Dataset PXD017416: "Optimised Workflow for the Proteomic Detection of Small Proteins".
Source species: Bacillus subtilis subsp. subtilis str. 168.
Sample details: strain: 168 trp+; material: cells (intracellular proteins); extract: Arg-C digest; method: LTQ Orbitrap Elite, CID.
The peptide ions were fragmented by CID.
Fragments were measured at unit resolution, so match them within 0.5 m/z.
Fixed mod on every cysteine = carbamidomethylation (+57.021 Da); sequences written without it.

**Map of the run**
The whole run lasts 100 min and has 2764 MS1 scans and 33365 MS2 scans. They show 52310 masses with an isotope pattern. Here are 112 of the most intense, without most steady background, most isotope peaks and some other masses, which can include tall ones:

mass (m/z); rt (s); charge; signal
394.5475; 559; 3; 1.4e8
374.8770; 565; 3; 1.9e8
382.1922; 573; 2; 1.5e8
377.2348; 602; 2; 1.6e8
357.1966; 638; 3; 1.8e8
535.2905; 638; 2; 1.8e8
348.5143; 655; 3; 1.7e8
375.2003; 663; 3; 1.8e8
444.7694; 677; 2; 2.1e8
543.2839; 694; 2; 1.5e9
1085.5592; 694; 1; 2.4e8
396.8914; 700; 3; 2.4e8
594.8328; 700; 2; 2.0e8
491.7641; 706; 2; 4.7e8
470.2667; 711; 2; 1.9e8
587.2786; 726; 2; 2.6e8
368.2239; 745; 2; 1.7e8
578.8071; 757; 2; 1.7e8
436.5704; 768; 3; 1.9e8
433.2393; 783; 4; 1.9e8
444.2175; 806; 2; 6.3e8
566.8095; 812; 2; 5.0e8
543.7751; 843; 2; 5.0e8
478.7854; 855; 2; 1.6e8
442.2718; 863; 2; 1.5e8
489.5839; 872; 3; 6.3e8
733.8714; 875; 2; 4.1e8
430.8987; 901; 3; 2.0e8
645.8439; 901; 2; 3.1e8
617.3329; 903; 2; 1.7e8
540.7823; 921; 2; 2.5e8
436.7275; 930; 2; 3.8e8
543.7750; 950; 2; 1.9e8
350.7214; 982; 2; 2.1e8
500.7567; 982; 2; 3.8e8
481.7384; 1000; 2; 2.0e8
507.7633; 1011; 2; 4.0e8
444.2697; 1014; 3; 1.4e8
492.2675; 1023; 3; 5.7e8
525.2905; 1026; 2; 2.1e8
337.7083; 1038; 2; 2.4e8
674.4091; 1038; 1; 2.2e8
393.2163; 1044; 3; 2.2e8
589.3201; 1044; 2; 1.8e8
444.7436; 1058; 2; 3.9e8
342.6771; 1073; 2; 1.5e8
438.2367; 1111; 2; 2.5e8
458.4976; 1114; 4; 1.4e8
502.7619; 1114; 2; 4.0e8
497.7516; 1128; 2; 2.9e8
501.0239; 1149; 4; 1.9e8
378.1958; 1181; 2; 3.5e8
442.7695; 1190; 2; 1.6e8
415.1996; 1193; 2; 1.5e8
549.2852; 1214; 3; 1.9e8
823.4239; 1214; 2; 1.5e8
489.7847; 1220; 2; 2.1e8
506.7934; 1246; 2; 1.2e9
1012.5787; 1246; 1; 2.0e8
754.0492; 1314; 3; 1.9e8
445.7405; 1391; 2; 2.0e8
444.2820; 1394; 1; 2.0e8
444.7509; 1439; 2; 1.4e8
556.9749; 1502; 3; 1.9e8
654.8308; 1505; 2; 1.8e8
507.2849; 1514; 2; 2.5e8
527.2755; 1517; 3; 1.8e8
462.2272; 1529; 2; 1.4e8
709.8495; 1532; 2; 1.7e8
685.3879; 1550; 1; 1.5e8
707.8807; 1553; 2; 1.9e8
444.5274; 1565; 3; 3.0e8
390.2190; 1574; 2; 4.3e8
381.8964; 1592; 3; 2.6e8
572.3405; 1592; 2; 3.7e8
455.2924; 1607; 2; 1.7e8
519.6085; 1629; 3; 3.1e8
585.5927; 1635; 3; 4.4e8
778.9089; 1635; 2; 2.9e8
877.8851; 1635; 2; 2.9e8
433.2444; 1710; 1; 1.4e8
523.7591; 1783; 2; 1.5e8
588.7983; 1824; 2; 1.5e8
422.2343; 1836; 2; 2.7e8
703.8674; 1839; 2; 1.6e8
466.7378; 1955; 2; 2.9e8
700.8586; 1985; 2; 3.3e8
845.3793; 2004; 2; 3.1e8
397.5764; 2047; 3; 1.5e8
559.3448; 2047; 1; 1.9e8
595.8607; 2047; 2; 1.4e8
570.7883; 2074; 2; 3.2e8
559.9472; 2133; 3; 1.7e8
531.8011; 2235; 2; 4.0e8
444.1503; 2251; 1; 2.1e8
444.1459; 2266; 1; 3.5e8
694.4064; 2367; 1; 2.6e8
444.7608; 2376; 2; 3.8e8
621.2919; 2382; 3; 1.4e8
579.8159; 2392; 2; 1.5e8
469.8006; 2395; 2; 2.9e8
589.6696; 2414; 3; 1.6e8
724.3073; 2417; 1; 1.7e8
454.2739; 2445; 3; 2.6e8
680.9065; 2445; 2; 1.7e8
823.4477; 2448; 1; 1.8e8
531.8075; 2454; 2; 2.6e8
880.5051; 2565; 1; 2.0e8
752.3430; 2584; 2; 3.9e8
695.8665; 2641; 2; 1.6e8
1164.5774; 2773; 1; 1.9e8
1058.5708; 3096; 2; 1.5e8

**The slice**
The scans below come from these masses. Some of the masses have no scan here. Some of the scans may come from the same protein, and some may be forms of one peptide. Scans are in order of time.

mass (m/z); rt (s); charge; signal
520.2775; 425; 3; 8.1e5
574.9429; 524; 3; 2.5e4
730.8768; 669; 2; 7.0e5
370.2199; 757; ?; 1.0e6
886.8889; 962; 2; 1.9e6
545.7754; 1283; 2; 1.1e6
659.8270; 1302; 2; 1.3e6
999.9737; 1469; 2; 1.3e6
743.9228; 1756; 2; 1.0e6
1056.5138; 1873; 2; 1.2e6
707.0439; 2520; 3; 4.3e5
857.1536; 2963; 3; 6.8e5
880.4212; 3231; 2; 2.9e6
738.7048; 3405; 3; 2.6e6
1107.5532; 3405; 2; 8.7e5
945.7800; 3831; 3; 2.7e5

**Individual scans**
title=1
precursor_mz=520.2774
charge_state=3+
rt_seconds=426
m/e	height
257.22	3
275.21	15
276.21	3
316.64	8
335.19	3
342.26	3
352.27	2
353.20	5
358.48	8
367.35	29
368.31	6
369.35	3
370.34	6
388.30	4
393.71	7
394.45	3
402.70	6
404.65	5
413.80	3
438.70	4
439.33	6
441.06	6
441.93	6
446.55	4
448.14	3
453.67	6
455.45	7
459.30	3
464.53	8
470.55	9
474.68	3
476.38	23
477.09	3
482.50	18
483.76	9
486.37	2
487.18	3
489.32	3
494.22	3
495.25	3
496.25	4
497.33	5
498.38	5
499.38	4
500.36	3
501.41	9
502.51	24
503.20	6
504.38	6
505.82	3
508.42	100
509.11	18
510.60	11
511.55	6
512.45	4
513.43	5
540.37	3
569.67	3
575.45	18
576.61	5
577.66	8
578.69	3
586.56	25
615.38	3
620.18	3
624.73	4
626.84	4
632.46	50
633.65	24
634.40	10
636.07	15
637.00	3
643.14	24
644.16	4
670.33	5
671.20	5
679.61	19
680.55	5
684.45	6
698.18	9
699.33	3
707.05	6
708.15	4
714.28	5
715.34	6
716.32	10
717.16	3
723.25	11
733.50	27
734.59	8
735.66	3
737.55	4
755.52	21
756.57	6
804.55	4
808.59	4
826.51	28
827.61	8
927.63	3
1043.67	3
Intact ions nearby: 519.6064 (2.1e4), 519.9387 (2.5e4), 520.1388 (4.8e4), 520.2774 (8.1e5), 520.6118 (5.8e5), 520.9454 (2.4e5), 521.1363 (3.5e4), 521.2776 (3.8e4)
ID: GGSSVKPAAATGGNEKK
Confidence: almost certain, 99%
Ions assigned: y2 at 275.21, y10 3+ or y6 2+ at 316.64, y7 2+ at 367.35, b5 at 388.30, b11 2+ at 464.53, y15 3+ at 482.50, y4-NH3 or y16 3+ at 501.41, y5 at 575.45, y5 13C at 576.61, y12 2+ at 586.56, y6 at 632.46, y6 13C at 633.65, y13 2+ at 636.07, b15 2+ at 643.14, y14 2+ at 679.61, b8 at 684.45, b16-H2O 2+ at 698.18, y15 2+ at 723.25, y7 at 733.50, y7 13C at 734.59, b9 at 755.52, b9 13C at 756.57, y8 at 804.55, b10 at 826.51, b10 13C at 827.61, b11 at 927.63, y11 at 1043.67

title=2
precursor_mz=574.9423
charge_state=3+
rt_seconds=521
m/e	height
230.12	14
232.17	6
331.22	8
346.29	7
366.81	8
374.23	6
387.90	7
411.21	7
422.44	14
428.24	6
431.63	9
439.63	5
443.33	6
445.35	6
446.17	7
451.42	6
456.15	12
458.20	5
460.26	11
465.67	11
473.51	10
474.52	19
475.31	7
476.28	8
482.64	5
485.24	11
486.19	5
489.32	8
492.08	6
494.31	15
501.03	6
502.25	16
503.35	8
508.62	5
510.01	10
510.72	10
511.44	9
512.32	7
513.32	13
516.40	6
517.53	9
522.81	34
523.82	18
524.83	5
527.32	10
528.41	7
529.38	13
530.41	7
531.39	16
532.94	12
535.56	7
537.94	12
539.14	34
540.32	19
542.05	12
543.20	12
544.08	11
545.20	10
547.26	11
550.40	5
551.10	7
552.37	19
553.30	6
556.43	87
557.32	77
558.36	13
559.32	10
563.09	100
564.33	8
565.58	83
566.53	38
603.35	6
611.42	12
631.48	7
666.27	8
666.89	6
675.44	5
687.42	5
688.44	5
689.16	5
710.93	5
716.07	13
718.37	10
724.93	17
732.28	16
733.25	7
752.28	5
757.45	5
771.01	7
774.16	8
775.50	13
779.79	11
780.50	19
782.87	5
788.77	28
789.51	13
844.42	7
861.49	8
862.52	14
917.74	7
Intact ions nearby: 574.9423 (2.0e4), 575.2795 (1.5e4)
ID: GTSKQTEESGSEQVQK
Confidence: almost certain, 99%
Ions assigned: b7 2+ at 366.81, y8 2+ or b8 2+ at 431.63, b5-NH3 or y4-NH3 at 485.24, y4 or b5 at 502.25, y15 3+ at 556.43, b6 at 603.35, b12 2+ or y11 2+ at 611.42, y5 at 631.48, y6 at 718.37, b14 2+ at 724.93, b7 at 732.28, b7 13C at 733.25, y7 at 775.50, y14 2+ at 782.87, b15 2+ at 788.77, b8 at 861.49, y8 at 862.52

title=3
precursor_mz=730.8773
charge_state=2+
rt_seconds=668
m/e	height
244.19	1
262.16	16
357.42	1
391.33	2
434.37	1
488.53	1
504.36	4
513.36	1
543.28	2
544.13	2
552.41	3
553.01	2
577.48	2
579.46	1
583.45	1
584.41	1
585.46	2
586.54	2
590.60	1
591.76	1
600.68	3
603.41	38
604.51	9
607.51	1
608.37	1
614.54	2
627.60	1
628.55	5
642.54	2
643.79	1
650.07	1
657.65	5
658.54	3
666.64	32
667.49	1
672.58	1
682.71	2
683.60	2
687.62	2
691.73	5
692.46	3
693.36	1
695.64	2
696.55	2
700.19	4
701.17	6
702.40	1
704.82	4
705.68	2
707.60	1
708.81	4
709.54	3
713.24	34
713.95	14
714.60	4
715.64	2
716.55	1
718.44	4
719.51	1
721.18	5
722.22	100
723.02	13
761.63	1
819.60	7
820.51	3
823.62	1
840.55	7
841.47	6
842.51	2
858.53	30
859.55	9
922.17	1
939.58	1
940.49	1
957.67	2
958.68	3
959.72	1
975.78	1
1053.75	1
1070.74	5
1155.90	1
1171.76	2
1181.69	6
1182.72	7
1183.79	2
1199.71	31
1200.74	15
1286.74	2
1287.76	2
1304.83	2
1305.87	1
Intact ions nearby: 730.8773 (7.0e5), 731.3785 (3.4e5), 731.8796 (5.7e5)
ID: ENNKRTDVLESR
Confidence: almost certain, 99%
Ions assigned: y2 at 262.16, y4 at 504.36, y9 2+ at 552.41, y5 at 603.41, y5 13C at 604.51, y11 2+ at 666.64, y6 at 718.44, y6 13C at 719.51, precursor-H2O 2+ at 722.22, y7 at 819.60, y7 13C at 820.51, b7-H2O at 840.55, b7 at 858.53, b7 13C at 859.55, y8-NH3 at 958.68, y8-NH3 13C at 959.72, b9 at 1070.74, b10-H2O at 1181.69, b10-NH3 at 1182.72, b10-NH3 13C at 1183.79, b10 at 1199.71, b10 13C at 1200.74, b11 at 1286.74, b11 13C at 1287.76

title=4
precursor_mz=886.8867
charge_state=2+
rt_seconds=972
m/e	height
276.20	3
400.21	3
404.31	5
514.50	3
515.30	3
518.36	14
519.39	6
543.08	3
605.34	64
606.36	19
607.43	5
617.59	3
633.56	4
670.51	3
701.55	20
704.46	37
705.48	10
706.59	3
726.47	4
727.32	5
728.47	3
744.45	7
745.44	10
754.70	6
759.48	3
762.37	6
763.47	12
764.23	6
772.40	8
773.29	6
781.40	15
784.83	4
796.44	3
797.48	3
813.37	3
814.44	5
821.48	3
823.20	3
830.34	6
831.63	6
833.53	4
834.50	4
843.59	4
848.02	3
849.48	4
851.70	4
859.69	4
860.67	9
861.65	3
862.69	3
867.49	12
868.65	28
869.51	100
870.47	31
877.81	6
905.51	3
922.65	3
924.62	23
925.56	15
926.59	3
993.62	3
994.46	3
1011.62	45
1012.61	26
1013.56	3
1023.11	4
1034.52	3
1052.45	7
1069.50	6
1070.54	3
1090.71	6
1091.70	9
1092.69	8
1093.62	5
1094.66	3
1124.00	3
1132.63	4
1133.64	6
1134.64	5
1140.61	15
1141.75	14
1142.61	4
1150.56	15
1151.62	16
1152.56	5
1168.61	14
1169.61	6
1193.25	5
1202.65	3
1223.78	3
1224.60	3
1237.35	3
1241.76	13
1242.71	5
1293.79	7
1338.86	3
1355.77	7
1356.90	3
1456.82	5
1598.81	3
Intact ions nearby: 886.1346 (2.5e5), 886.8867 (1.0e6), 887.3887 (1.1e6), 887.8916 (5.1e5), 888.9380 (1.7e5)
ID: NDSTNTESGYVSNQTR
Confidence: almost certain, 99%
Ions assigned: y2 at 276.20, b4-H2O at 400.21, y3 at 404.31, b5-NH3 at 515.30, y4 at 518.36, y4 13C at 519.39, y5 at 605.34, y5 13C at 606.36, y6 at 704.46, y6 13C at 705.48, b7-H2O at 744.45, b7-NH3 at 745.44, b7 at 762.37, y14-H2O 2+ at 763.47, y14 2+ at 772.40, y7 at 867.49, y8 at 924.62, y8 13C at 925.56, y9-H2O at 993.62, y9 at 1011.62, y9 13C at 1012.61, b10-NH3 at 1052.45, b10 at 1069.50, b10 13C at 1070.54, y10 at 1140.61, b11-H2O at 1150.56, b11-NH3 at 1151.62, b11-NH3 13C at 1152.56, b11 at 1168.61, b11 13C at 1169.61, y11 at 1241.76, y11 13C at 1242.71, y12 at 1355.77, y12 13C at 1356.90, y13 at 1456.82, b15 at 1598.81

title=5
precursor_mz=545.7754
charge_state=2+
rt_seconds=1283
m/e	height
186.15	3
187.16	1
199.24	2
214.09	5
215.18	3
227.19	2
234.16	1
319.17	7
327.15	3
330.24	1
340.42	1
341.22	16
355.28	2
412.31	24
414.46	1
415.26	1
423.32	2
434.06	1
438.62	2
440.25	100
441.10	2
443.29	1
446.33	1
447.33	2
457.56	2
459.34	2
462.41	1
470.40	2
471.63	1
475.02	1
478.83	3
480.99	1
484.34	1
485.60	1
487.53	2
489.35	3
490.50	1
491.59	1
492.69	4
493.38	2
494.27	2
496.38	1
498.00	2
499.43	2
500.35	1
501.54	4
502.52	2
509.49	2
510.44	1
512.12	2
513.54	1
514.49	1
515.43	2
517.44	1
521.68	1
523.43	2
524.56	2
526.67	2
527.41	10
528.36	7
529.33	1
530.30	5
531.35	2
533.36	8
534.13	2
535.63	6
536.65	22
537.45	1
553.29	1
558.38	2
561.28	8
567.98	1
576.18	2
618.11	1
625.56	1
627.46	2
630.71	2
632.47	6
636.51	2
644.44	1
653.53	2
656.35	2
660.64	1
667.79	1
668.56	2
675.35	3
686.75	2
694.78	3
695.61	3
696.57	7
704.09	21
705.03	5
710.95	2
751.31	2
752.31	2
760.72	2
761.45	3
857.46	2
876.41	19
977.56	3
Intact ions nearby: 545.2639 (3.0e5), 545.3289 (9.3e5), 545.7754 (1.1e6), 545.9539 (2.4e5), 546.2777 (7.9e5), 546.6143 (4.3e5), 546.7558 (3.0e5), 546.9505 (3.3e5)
ID: LTDEAPMVSK
Confidence: almost certain, 99%
Ions assigned: b2 at 215.18, b4 at 459.34, y9 2+ at 489.35, b5 at 530.30, b5 13C at 531.35, precursor-H2O 2+ at 536.65, y5 at 561.28, y6 at 632.47, y7 at 761.45, y8 at 876.41, y9 at 977.56

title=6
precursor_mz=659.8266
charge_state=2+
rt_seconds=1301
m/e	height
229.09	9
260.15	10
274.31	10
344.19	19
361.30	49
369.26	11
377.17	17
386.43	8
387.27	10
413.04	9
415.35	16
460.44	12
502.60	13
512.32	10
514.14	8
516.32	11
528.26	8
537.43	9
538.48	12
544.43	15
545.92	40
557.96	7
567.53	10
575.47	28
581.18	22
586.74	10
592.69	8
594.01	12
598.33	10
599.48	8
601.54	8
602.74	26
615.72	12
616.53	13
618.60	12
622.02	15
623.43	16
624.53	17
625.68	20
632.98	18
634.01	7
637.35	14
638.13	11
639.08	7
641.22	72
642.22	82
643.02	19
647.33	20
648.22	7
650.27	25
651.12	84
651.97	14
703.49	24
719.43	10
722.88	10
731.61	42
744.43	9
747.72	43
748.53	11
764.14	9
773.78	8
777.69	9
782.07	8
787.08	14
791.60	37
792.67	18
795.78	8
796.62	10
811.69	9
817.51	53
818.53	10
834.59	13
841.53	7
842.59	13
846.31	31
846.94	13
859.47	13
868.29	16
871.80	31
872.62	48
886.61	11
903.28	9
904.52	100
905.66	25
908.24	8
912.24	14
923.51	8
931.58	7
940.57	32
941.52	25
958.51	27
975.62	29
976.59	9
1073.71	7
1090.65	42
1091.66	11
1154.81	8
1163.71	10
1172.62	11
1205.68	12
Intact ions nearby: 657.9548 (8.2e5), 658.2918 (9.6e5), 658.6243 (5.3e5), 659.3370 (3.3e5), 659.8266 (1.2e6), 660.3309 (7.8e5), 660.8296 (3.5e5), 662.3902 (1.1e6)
ID: IDDASNQDVTIK
Confidence: almost certain, 99%
Ions assigned: b2 at 229.09, y2 at 260.15, b3 at 344.19, y3 at 361.30, a4 at 387.27, b4 at 415.35, y4 at 460.44, y10 2+ at 545.92, y5 at 575.47, b6-H2O at 598.33, precursor-H2O 2+ at 651.12, y6 at 703.49, b7 at 744.43, y7 at 817.51, y7 13C at 818.53, b8-H2O at 841.53, b8 at 859.47, y8 at 904.52, y8 13C at 905.66, b9-H2O at 940.57, b9-H2O 13C at 941.52, b9 at 958.51, y9 at 975.62, y9 13C at 976.59, y10-NH3 at 1073.71, y10 at 1090.65, y10 13C at 1091.66, b11 at 1172.62, y11 at 1205.68

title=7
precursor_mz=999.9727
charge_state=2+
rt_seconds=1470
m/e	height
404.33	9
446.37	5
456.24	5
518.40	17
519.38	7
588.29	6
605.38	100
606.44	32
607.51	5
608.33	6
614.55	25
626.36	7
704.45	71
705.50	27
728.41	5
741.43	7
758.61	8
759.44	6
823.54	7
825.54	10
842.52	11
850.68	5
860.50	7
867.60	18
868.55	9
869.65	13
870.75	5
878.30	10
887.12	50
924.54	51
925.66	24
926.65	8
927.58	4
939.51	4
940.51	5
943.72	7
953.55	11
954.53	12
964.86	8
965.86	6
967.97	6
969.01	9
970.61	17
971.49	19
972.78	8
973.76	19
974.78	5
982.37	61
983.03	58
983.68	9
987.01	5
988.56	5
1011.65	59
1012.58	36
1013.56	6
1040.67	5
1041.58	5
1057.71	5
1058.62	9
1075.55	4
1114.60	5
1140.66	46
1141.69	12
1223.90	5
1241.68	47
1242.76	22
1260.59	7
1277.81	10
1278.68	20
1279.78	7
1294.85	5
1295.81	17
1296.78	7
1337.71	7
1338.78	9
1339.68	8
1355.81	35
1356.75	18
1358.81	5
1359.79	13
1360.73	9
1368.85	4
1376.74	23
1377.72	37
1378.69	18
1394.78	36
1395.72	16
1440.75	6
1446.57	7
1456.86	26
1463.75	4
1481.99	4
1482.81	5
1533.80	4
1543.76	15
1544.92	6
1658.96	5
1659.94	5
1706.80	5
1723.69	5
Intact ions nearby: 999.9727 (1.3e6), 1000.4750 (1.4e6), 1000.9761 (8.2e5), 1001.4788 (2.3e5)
Relative to scan 4, this peptide measures about 226.17 Da heavier. The peaks in common include that scan's y6, y7, y8, y9, y10, y11, y12 and y13. Moved by the same mass: scan 4's b7 to 988.56 (b9 here), b10 to 1295.81 (b12 here), b11 to 1394.78 (b13 here).
ID: ILNDSTNTESGYVSNQTR
Confidence: almost certain, 99%
Ions assigned: y3 at 404.33, b4 at 456.24, y4 at 518.40, y4 13C at 519.38, y5 at 605.38, y5 13C at 606.44, b6-H2O at 626.36, y6 at 704.45, y6 13C at 705.50, b7-NH3 at 741.43, b7 at 758.61, b8-NH3 at 842.52, y7 at 867.60, y7 13C at 868.55, y16 2+ at 887.12, y8 at 924.54, y8 13C at 925.66, y17 2+ at 943.72, b9-H2O at 970.61, b9-NH3 at 971.49, b9 at 988.56, y9 at 1011.65, y9 13C at 1012.58, b10-H2O at 1057.71, b10-NH3 at 1058.62, b10 at 1075.55, b11-H2O at 1114.60, y10 at 1140.66, y10 13C at 1141.69, y11 at 1241.68, y11 13C at 1242.76, b12-NH3 at 1278.68, b12-NH3 13C at 1279.78, b12 at 1295.81, b12 13C at 1296.78, y12-H2O at 1337.71, y12-NH3 at 1338.78, y12-NH3 13C at 1339.68, y12 at 1355.81, y12 13C at 1356.75, b13-H2O at 1376.74, b13-NH3 at 1377.72, b13-NH3 13C at 1378.69, b13 at 1394.78, b13 13C at 1395.72, y13 at 1456.86, b14-H2O at 1463.75, y14 at 1543.76, y14 13C at 1544.92, y15 at 1658.96, y15 13C at 1659.94, b16-NH3 at 1706.80

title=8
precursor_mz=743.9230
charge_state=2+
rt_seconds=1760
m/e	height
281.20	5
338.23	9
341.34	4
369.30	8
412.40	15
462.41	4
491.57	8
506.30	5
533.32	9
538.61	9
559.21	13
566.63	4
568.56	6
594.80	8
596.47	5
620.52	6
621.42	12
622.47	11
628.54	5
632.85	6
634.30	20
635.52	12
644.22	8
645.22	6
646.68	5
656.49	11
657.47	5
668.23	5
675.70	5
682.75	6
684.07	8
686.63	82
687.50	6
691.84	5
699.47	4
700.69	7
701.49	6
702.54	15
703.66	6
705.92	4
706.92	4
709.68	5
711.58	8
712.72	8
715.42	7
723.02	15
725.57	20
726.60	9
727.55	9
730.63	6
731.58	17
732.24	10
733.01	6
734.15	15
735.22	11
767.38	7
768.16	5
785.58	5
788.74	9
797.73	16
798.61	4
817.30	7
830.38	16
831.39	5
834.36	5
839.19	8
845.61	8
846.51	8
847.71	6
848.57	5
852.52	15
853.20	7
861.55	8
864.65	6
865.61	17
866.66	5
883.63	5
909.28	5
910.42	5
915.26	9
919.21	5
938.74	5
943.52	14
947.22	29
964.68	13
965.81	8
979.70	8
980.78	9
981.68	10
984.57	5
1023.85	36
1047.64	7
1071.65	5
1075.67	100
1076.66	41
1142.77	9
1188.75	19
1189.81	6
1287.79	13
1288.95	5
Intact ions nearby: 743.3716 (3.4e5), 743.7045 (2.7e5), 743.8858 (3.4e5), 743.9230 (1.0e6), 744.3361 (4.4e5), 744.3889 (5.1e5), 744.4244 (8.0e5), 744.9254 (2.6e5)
ID: AKVLPIYGGQDIGR
Confidence: almost certain, 99%
Ions assigned: b3-H2O at 281.20, b4 at 412.40, y10 2+ at 538.61, y7 at 702.54, y7 13C at 703.66, b7 at 785.58, y8 at 865.61, y8 13C at 866.66, y10 at 1075.67, y10 13C at 1076.66, b11 at 1142.77, y11 at 1188.75, y11 13C at 1189.81, y12 at 1287.79, y12 13C at 1288.95

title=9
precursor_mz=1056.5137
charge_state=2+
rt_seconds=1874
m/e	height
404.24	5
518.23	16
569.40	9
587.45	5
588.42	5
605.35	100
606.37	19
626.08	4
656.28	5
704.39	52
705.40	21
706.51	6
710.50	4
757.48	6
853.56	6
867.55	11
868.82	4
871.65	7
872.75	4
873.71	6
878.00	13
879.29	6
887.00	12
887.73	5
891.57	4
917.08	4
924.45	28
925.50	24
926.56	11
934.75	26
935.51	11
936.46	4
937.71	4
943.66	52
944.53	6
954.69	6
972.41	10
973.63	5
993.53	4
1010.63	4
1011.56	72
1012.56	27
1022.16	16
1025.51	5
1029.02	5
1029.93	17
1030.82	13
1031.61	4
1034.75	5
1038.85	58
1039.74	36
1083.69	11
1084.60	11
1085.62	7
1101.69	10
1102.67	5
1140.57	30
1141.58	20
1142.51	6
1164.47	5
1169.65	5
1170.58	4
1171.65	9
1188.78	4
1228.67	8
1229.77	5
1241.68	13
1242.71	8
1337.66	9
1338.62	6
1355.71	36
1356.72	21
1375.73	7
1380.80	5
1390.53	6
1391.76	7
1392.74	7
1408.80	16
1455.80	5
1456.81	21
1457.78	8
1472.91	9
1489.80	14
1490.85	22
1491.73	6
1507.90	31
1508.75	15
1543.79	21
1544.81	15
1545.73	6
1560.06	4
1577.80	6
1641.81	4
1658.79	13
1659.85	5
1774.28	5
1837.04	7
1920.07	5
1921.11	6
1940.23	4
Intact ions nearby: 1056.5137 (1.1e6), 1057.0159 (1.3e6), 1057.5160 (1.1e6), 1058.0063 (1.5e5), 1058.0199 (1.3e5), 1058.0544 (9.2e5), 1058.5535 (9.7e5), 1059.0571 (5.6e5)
Compared with scan 7, this peptide measures about 113.08 Da heavier. Recurring here: that scan's y10, y11, y12, y13, y14, y15, y16 2+ and y17 2+. Shifted by that mass: scan 7's b4 to 569.40 (b5 here), b7 to 871.65 (b8 here), b9 to 1101.69 (b10 here), b10 to 1188.78 (b11 here), b12 to 1408.80 (b13 here).
ID: LILNDSTNTESGYVSNQTR
Confidence: almost certain, 99%
Ions assigned: y3 at 404.24, y4 at 518.23, b5 at 569.40, y5-H2O at 587.45, y5 at 605.35, y5 13C at 606.37, y6 at 704.39, y6 13C at 705.40, b7 at 757.48, b8-H2O at 853.56, y7 at 867.55, b8 at 871.65, b8 13C at 872.75, y16-H2O 2+ at 878.00, y16 2+ at 887.00, y8 at 924.45, y17 2+ at 943.66, b9-H2O at 954.69, y9-H2O at 993.53, y9 at 1011.56, y9 13C at 1012.56, b10-H2O at 1083.69, b10-NH3 at 1084.60, b10-NH3 13C at 1085.62, b10 at 1101.69, b10 13C at 1102.67, y10 at 1140.57, y10 13C at 1141.58, b11-NH3 at 1171.65, b11 at 1188.78, b12-NH3 at 1228.67, b12-NH3 13C at 1229.77, y11 at 1241.68, y11 13C at 1242.71, y12-H2O at 1337.66, y12 at 1355.71, y12 13C at 1356.72, a13 at 1380.80, b13-NH3 at 1391.76, b13-NH3 13C at 1392.74, b13 at 1408.80, y13 at 1456.81, y13 13C at 1457.78, b14-H2O at 1489.80, b14-NH3 at 1490.85, b14-NH3 13C at 1491.73, b14 at 1507.90, b14 13C at 1508.75, y14 at 1543.79, y14 13C at 1544.81, b15-NH3 at 1577.80, y15-NH3 at 1641.81, y15 at 1658.79, y15 13C at 1659.85, b17 at 1837.04, b18-H2O at 1920.07, b18-H2O 13C at 1921.11

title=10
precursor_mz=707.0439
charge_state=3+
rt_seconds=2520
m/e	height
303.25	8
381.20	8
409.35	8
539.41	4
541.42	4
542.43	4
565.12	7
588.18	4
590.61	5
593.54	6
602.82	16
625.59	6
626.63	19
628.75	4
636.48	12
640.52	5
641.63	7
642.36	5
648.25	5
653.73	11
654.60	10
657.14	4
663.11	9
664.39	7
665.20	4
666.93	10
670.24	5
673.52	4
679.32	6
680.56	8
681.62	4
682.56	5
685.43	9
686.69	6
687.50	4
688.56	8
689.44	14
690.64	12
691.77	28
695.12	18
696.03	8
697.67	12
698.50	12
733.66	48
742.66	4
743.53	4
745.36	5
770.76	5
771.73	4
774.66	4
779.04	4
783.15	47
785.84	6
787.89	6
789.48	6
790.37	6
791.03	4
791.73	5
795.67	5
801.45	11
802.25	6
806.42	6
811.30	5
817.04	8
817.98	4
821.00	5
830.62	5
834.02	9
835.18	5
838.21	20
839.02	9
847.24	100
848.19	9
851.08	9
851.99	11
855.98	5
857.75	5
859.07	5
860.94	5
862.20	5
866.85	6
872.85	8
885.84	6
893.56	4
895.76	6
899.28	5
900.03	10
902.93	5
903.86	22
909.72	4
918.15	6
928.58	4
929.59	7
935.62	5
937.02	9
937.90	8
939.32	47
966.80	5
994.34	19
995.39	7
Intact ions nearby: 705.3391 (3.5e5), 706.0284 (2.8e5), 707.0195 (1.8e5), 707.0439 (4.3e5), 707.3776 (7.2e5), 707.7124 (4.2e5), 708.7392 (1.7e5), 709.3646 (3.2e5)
ID: ELAIQVSEELYKIGQDKR
Confidence: highly likely, 90%
Ions assigned: y2 at 303.25, y15 3+ at 602.82, y16 3+ at 626.63, y12 2+ at 733.66, y13 2+ at 783.15, y14 2+ at 847.24, b16-H2O 2+ at 900.03, y15 2+ at 903.86, y16 2+ at 939.32

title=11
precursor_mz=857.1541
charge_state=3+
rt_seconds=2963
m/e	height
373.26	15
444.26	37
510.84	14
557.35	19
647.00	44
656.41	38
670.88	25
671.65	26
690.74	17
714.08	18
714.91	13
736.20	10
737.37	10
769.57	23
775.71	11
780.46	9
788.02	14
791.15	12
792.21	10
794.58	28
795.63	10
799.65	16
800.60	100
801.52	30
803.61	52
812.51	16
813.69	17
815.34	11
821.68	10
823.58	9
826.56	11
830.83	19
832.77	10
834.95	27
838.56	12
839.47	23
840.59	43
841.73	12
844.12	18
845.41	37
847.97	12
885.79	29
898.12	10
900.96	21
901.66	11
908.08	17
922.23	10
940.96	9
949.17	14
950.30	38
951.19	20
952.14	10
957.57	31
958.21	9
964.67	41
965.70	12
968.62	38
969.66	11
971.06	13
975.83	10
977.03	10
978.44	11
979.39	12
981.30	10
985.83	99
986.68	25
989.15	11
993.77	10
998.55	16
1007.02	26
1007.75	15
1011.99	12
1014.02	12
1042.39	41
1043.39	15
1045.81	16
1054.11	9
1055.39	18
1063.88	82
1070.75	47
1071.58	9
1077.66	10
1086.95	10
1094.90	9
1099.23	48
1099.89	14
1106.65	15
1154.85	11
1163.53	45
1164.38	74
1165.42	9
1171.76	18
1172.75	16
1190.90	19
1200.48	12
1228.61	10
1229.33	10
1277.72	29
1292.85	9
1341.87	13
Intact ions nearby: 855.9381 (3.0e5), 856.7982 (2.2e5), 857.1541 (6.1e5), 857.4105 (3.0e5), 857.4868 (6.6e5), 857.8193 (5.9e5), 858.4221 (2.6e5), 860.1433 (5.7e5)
ID: GIPLVEKINPESPNIQAIVIAPTR
Confidence: almost certain, 99%
Ions assigned: y3 at 373.26, y4 at 444.26, y5 at 557.35, y12 2+ at 647.00, y6 at 656.41, y7 at 769.57, y22 3+ at 800.60, y15 2+ at 803.61, y8 at 840.59, y8 13C at 841.73, b17 2+ at 900.96, b18 2+ at 957.57, b9 at 964.67, b9 13C at 965.70, y9 at 968.62, y9 13C at 969.66, y18 2+ at 981.30, b19 2+ at 1007.02, y19 2+ at 1045.81, b20 2+ at 1063.88, b21 2+ at 1099.23, y22 2+ at 1200.48, b12 at 1277.72, y12 at 1292.85

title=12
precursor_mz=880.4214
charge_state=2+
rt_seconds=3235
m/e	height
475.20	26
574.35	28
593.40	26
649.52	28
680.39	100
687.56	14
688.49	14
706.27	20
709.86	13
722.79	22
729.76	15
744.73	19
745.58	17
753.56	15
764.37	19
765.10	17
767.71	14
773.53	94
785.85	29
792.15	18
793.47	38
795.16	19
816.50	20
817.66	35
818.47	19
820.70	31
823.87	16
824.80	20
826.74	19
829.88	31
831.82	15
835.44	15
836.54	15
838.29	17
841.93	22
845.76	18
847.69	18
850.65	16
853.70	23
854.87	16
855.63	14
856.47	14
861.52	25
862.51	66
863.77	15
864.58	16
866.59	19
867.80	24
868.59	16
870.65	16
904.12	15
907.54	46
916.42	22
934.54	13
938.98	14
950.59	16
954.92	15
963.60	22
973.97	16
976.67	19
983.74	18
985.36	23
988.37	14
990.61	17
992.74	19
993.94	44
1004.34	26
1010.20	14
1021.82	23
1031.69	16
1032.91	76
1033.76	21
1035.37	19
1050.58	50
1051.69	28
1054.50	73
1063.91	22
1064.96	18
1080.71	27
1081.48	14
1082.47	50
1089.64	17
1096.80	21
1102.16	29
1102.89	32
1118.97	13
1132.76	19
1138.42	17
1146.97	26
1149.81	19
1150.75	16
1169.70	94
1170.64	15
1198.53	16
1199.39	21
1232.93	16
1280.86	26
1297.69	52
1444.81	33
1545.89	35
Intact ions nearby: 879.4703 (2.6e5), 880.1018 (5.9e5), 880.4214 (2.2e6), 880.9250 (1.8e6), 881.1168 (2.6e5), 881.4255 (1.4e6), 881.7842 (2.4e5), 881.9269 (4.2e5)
ID: TITFQDFNLSSDLMK
Confidence: almost certain, 99%
Ions assigned: b5-NH3 at 574.35, y5 at 593.40, y11 2+ at 649.52, y6 at 680.39, b6 at 706.27, y13 2+ at 773.53, y7 at 793.47, y14 2+ at 829.88, b7-H2O at 835.44, b7-NH3 at 836.54, y8 at 907.54, b8-NH3 at 950.59, y9 at 1054.50, b9 at 1080.71, y10 at 1169.70, y10 13C at 1170.64, y11 at 1297.69, y12 at 1444.81, y13 at 1545.89

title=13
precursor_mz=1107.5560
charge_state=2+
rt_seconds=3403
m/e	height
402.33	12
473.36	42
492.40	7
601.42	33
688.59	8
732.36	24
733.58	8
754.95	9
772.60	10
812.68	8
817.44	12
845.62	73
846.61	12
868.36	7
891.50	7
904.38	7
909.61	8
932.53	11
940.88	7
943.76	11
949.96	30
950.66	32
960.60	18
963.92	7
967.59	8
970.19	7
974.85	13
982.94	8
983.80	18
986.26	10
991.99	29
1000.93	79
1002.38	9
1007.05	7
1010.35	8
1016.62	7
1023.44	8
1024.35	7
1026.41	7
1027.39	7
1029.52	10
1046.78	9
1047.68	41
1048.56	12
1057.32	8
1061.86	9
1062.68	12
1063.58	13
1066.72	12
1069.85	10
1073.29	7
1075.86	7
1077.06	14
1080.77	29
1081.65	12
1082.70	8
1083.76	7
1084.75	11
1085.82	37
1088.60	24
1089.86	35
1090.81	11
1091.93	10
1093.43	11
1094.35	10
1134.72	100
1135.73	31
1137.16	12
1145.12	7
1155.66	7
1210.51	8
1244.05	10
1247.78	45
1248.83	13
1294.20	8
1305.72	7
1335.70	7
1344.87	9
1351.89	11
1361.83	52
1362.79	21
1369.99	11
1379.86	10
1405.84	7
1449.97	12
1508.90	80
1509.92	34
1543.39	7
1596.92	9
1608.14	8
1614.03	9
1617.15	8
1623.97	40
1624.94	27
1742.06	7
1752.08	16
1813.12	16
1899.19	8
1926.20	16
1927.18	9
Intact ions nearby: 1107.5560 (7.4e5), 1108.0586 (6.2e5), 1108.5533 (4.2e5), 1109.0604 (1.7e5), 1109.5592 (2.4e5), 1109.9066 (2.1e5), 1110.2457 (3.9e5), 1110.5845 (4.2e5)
Compared with scan 12, this peptide measures about 454.27 Da heavier. Shared peaks include scan 12's b9. Shifted by that mass: scan 12's y5 to 1047.68 (y9 here), y6 to 1134.72 (y10 here), y7 to 1247.78 (y11 here), y8 to 1361.83 (y12 here), y9 to 1508.90 (y13 here).
ID: TITFQDFNLSSDLMKAINR
Confidence: almost certain, 99%
Ions assigned: y3 at 402.33, y4 at 473.36, y5 at 601.42, y13 2+ at 754.95, y14 2+ at 812.68, y7 at 845.62, y7 13C at 846.61, y8 at 960.60, b8 at 967.59, y17 2+ at 1000.93, y9 at 1047.68, y9 13C at 1048.56, y18 2+ at 1057.32, b9-H2O at 1062.68, b9-NH3 at 1063.58, b9 at 1080.77, b9 13C at 1081.65, y10 at 1134.72, y10 13C at 1135.73, y11 at 1247.78, y11 13C at 1248.83, y12 at 1361.83, y12 13C at 1362.79, y13 at 1508.90, y13 13C at 1509.92, b14-NH3 at 1596.92, y14 at 1623.97, y14 13C at 1624.94, b15 at 1742.06, y15 at 1752.08, b16 at 1813.12, y16 at 1899.19, b17 at 1926.20, b17 13C at 1927.18

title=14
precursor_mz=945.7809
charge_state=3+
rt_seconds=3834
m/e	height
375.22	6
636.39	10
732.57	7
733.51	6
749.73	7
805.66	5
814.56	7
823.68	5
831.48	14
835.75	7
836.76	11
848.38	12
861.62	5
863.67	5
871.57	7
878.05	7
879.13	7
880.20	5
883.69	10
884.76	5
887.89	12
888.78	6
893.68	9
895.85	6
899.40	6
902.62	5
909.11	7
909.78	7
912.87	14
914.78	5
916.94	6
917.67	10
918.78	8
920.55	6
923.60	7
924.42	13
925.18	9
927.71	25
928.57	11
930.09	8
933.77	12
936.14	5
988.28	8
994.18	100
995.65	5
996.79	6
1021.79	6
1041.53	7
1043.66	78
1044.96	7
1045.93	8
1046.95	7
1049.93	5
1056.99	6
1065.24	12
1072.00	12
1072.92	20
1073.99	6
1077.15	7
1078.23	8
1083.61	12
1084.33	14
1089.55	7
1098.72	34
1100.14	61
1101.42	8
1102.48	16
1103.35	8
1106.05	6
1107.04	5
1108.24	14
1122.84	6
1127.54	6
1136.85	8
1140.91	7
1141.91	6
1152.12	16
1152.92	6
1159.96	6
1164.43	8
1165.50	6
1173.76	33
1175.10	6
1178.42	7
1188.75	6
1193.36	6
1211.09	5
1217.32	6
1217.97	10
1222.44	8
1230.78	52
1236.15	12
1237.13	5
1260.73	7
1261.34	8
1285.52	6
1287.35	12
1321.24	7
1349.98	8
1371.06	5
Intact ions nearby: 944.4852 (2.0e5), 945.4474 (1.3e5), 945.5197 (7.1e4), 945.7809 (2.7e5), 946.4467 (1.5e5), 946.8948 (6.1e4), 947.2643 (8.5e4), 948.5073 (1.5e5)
ID: M(+15.99)NLNFIVPDINMTFGDMKFMGLNR via the M+1 peak
Confidence: more likely than not, 75%
Not ruled out: M(+15.99)NLN(+0.98)FIVPDINMTFGDMKFMGLNR [less likely, 10%]; M(+15.99)N(+0.98)LNFIVPDINMTFGDMKFMGLNR [less likely, 10%]
Ions assigned (first sequence): b3 at 375.22, b5 at 636.39, y14 2+ at 831.48, b7 at 848.38, y15 2+ at 887.89, y17 2+ at 994.18, y18 2+ at 1043.66, y19 2+ at 1100.14, y20 2+ at 1173.76, y21 2+ at 1230.78, y22 2+ at 1287.35

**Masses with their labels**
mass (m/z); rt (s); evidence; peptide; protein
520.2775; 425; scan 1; GGSSVKPAAATGGNEKK; ydcP
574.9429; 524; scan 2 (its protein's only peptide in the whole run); GTSKQTEESGSEQVQK; yqbD (rests on one peptide)
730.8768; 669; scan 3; ENNKRTDVLESR; ydcP
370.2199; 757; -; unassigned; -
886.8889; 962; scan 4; NDSTNTESGYVSNQTR; nfeD1
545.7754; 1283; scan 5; LTDEAPMVSK; cshA
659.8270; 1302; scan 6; IDDASNQDVTIK; yvrC
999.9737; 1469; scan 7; ILNDSTNTESGYVSNQTR; nfeD1
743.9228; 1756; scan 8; AKVLPIYGGQDIGR; cshA
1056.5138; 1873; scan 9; LILNDSTNTESGYVSNQTR; nfeD1
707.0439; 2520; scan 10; ELAIQVSEELYKIGQDKR; cshA
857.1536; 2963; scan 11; GIPLVEKINPESPNIQAIVIAPTR; cshA
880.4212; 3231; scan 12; TITFQDFNLSSDLMK; cshA
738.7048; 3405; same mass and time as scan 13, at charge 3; TITFQDFNLSSDLMKAINR; cshA
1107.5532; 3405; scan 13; TITFQDFNLSSDLMKAINR; cshA
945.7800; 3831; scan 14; M(+15.99)NLNFIVPDINMTFGDMKFMGLNR via the M+1 peak (uncertain); ydcP

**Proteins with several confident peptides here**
- Scans 1, 3 and 14: 3 peptides of Putative uncharacterized protein YdcP (ydcP, P96633). These scans cover residues 1-24, 32-43 and 110-126 of its 126 residues.
- Scans 4, 7 and 9: 3 peptides of Membrane protein NfeD1b (nfeD1, P54465). These scans cover residues 362-380 of its 437 residues.
- Scans 5, 8, 10, 11, 12 and 13: 6 peptides of DEAD-box ATP-dependent RNA helicase CshA (cshA, P96614). These scans cover residues 2-20, 58-113 and 434-443 of its 494 residues.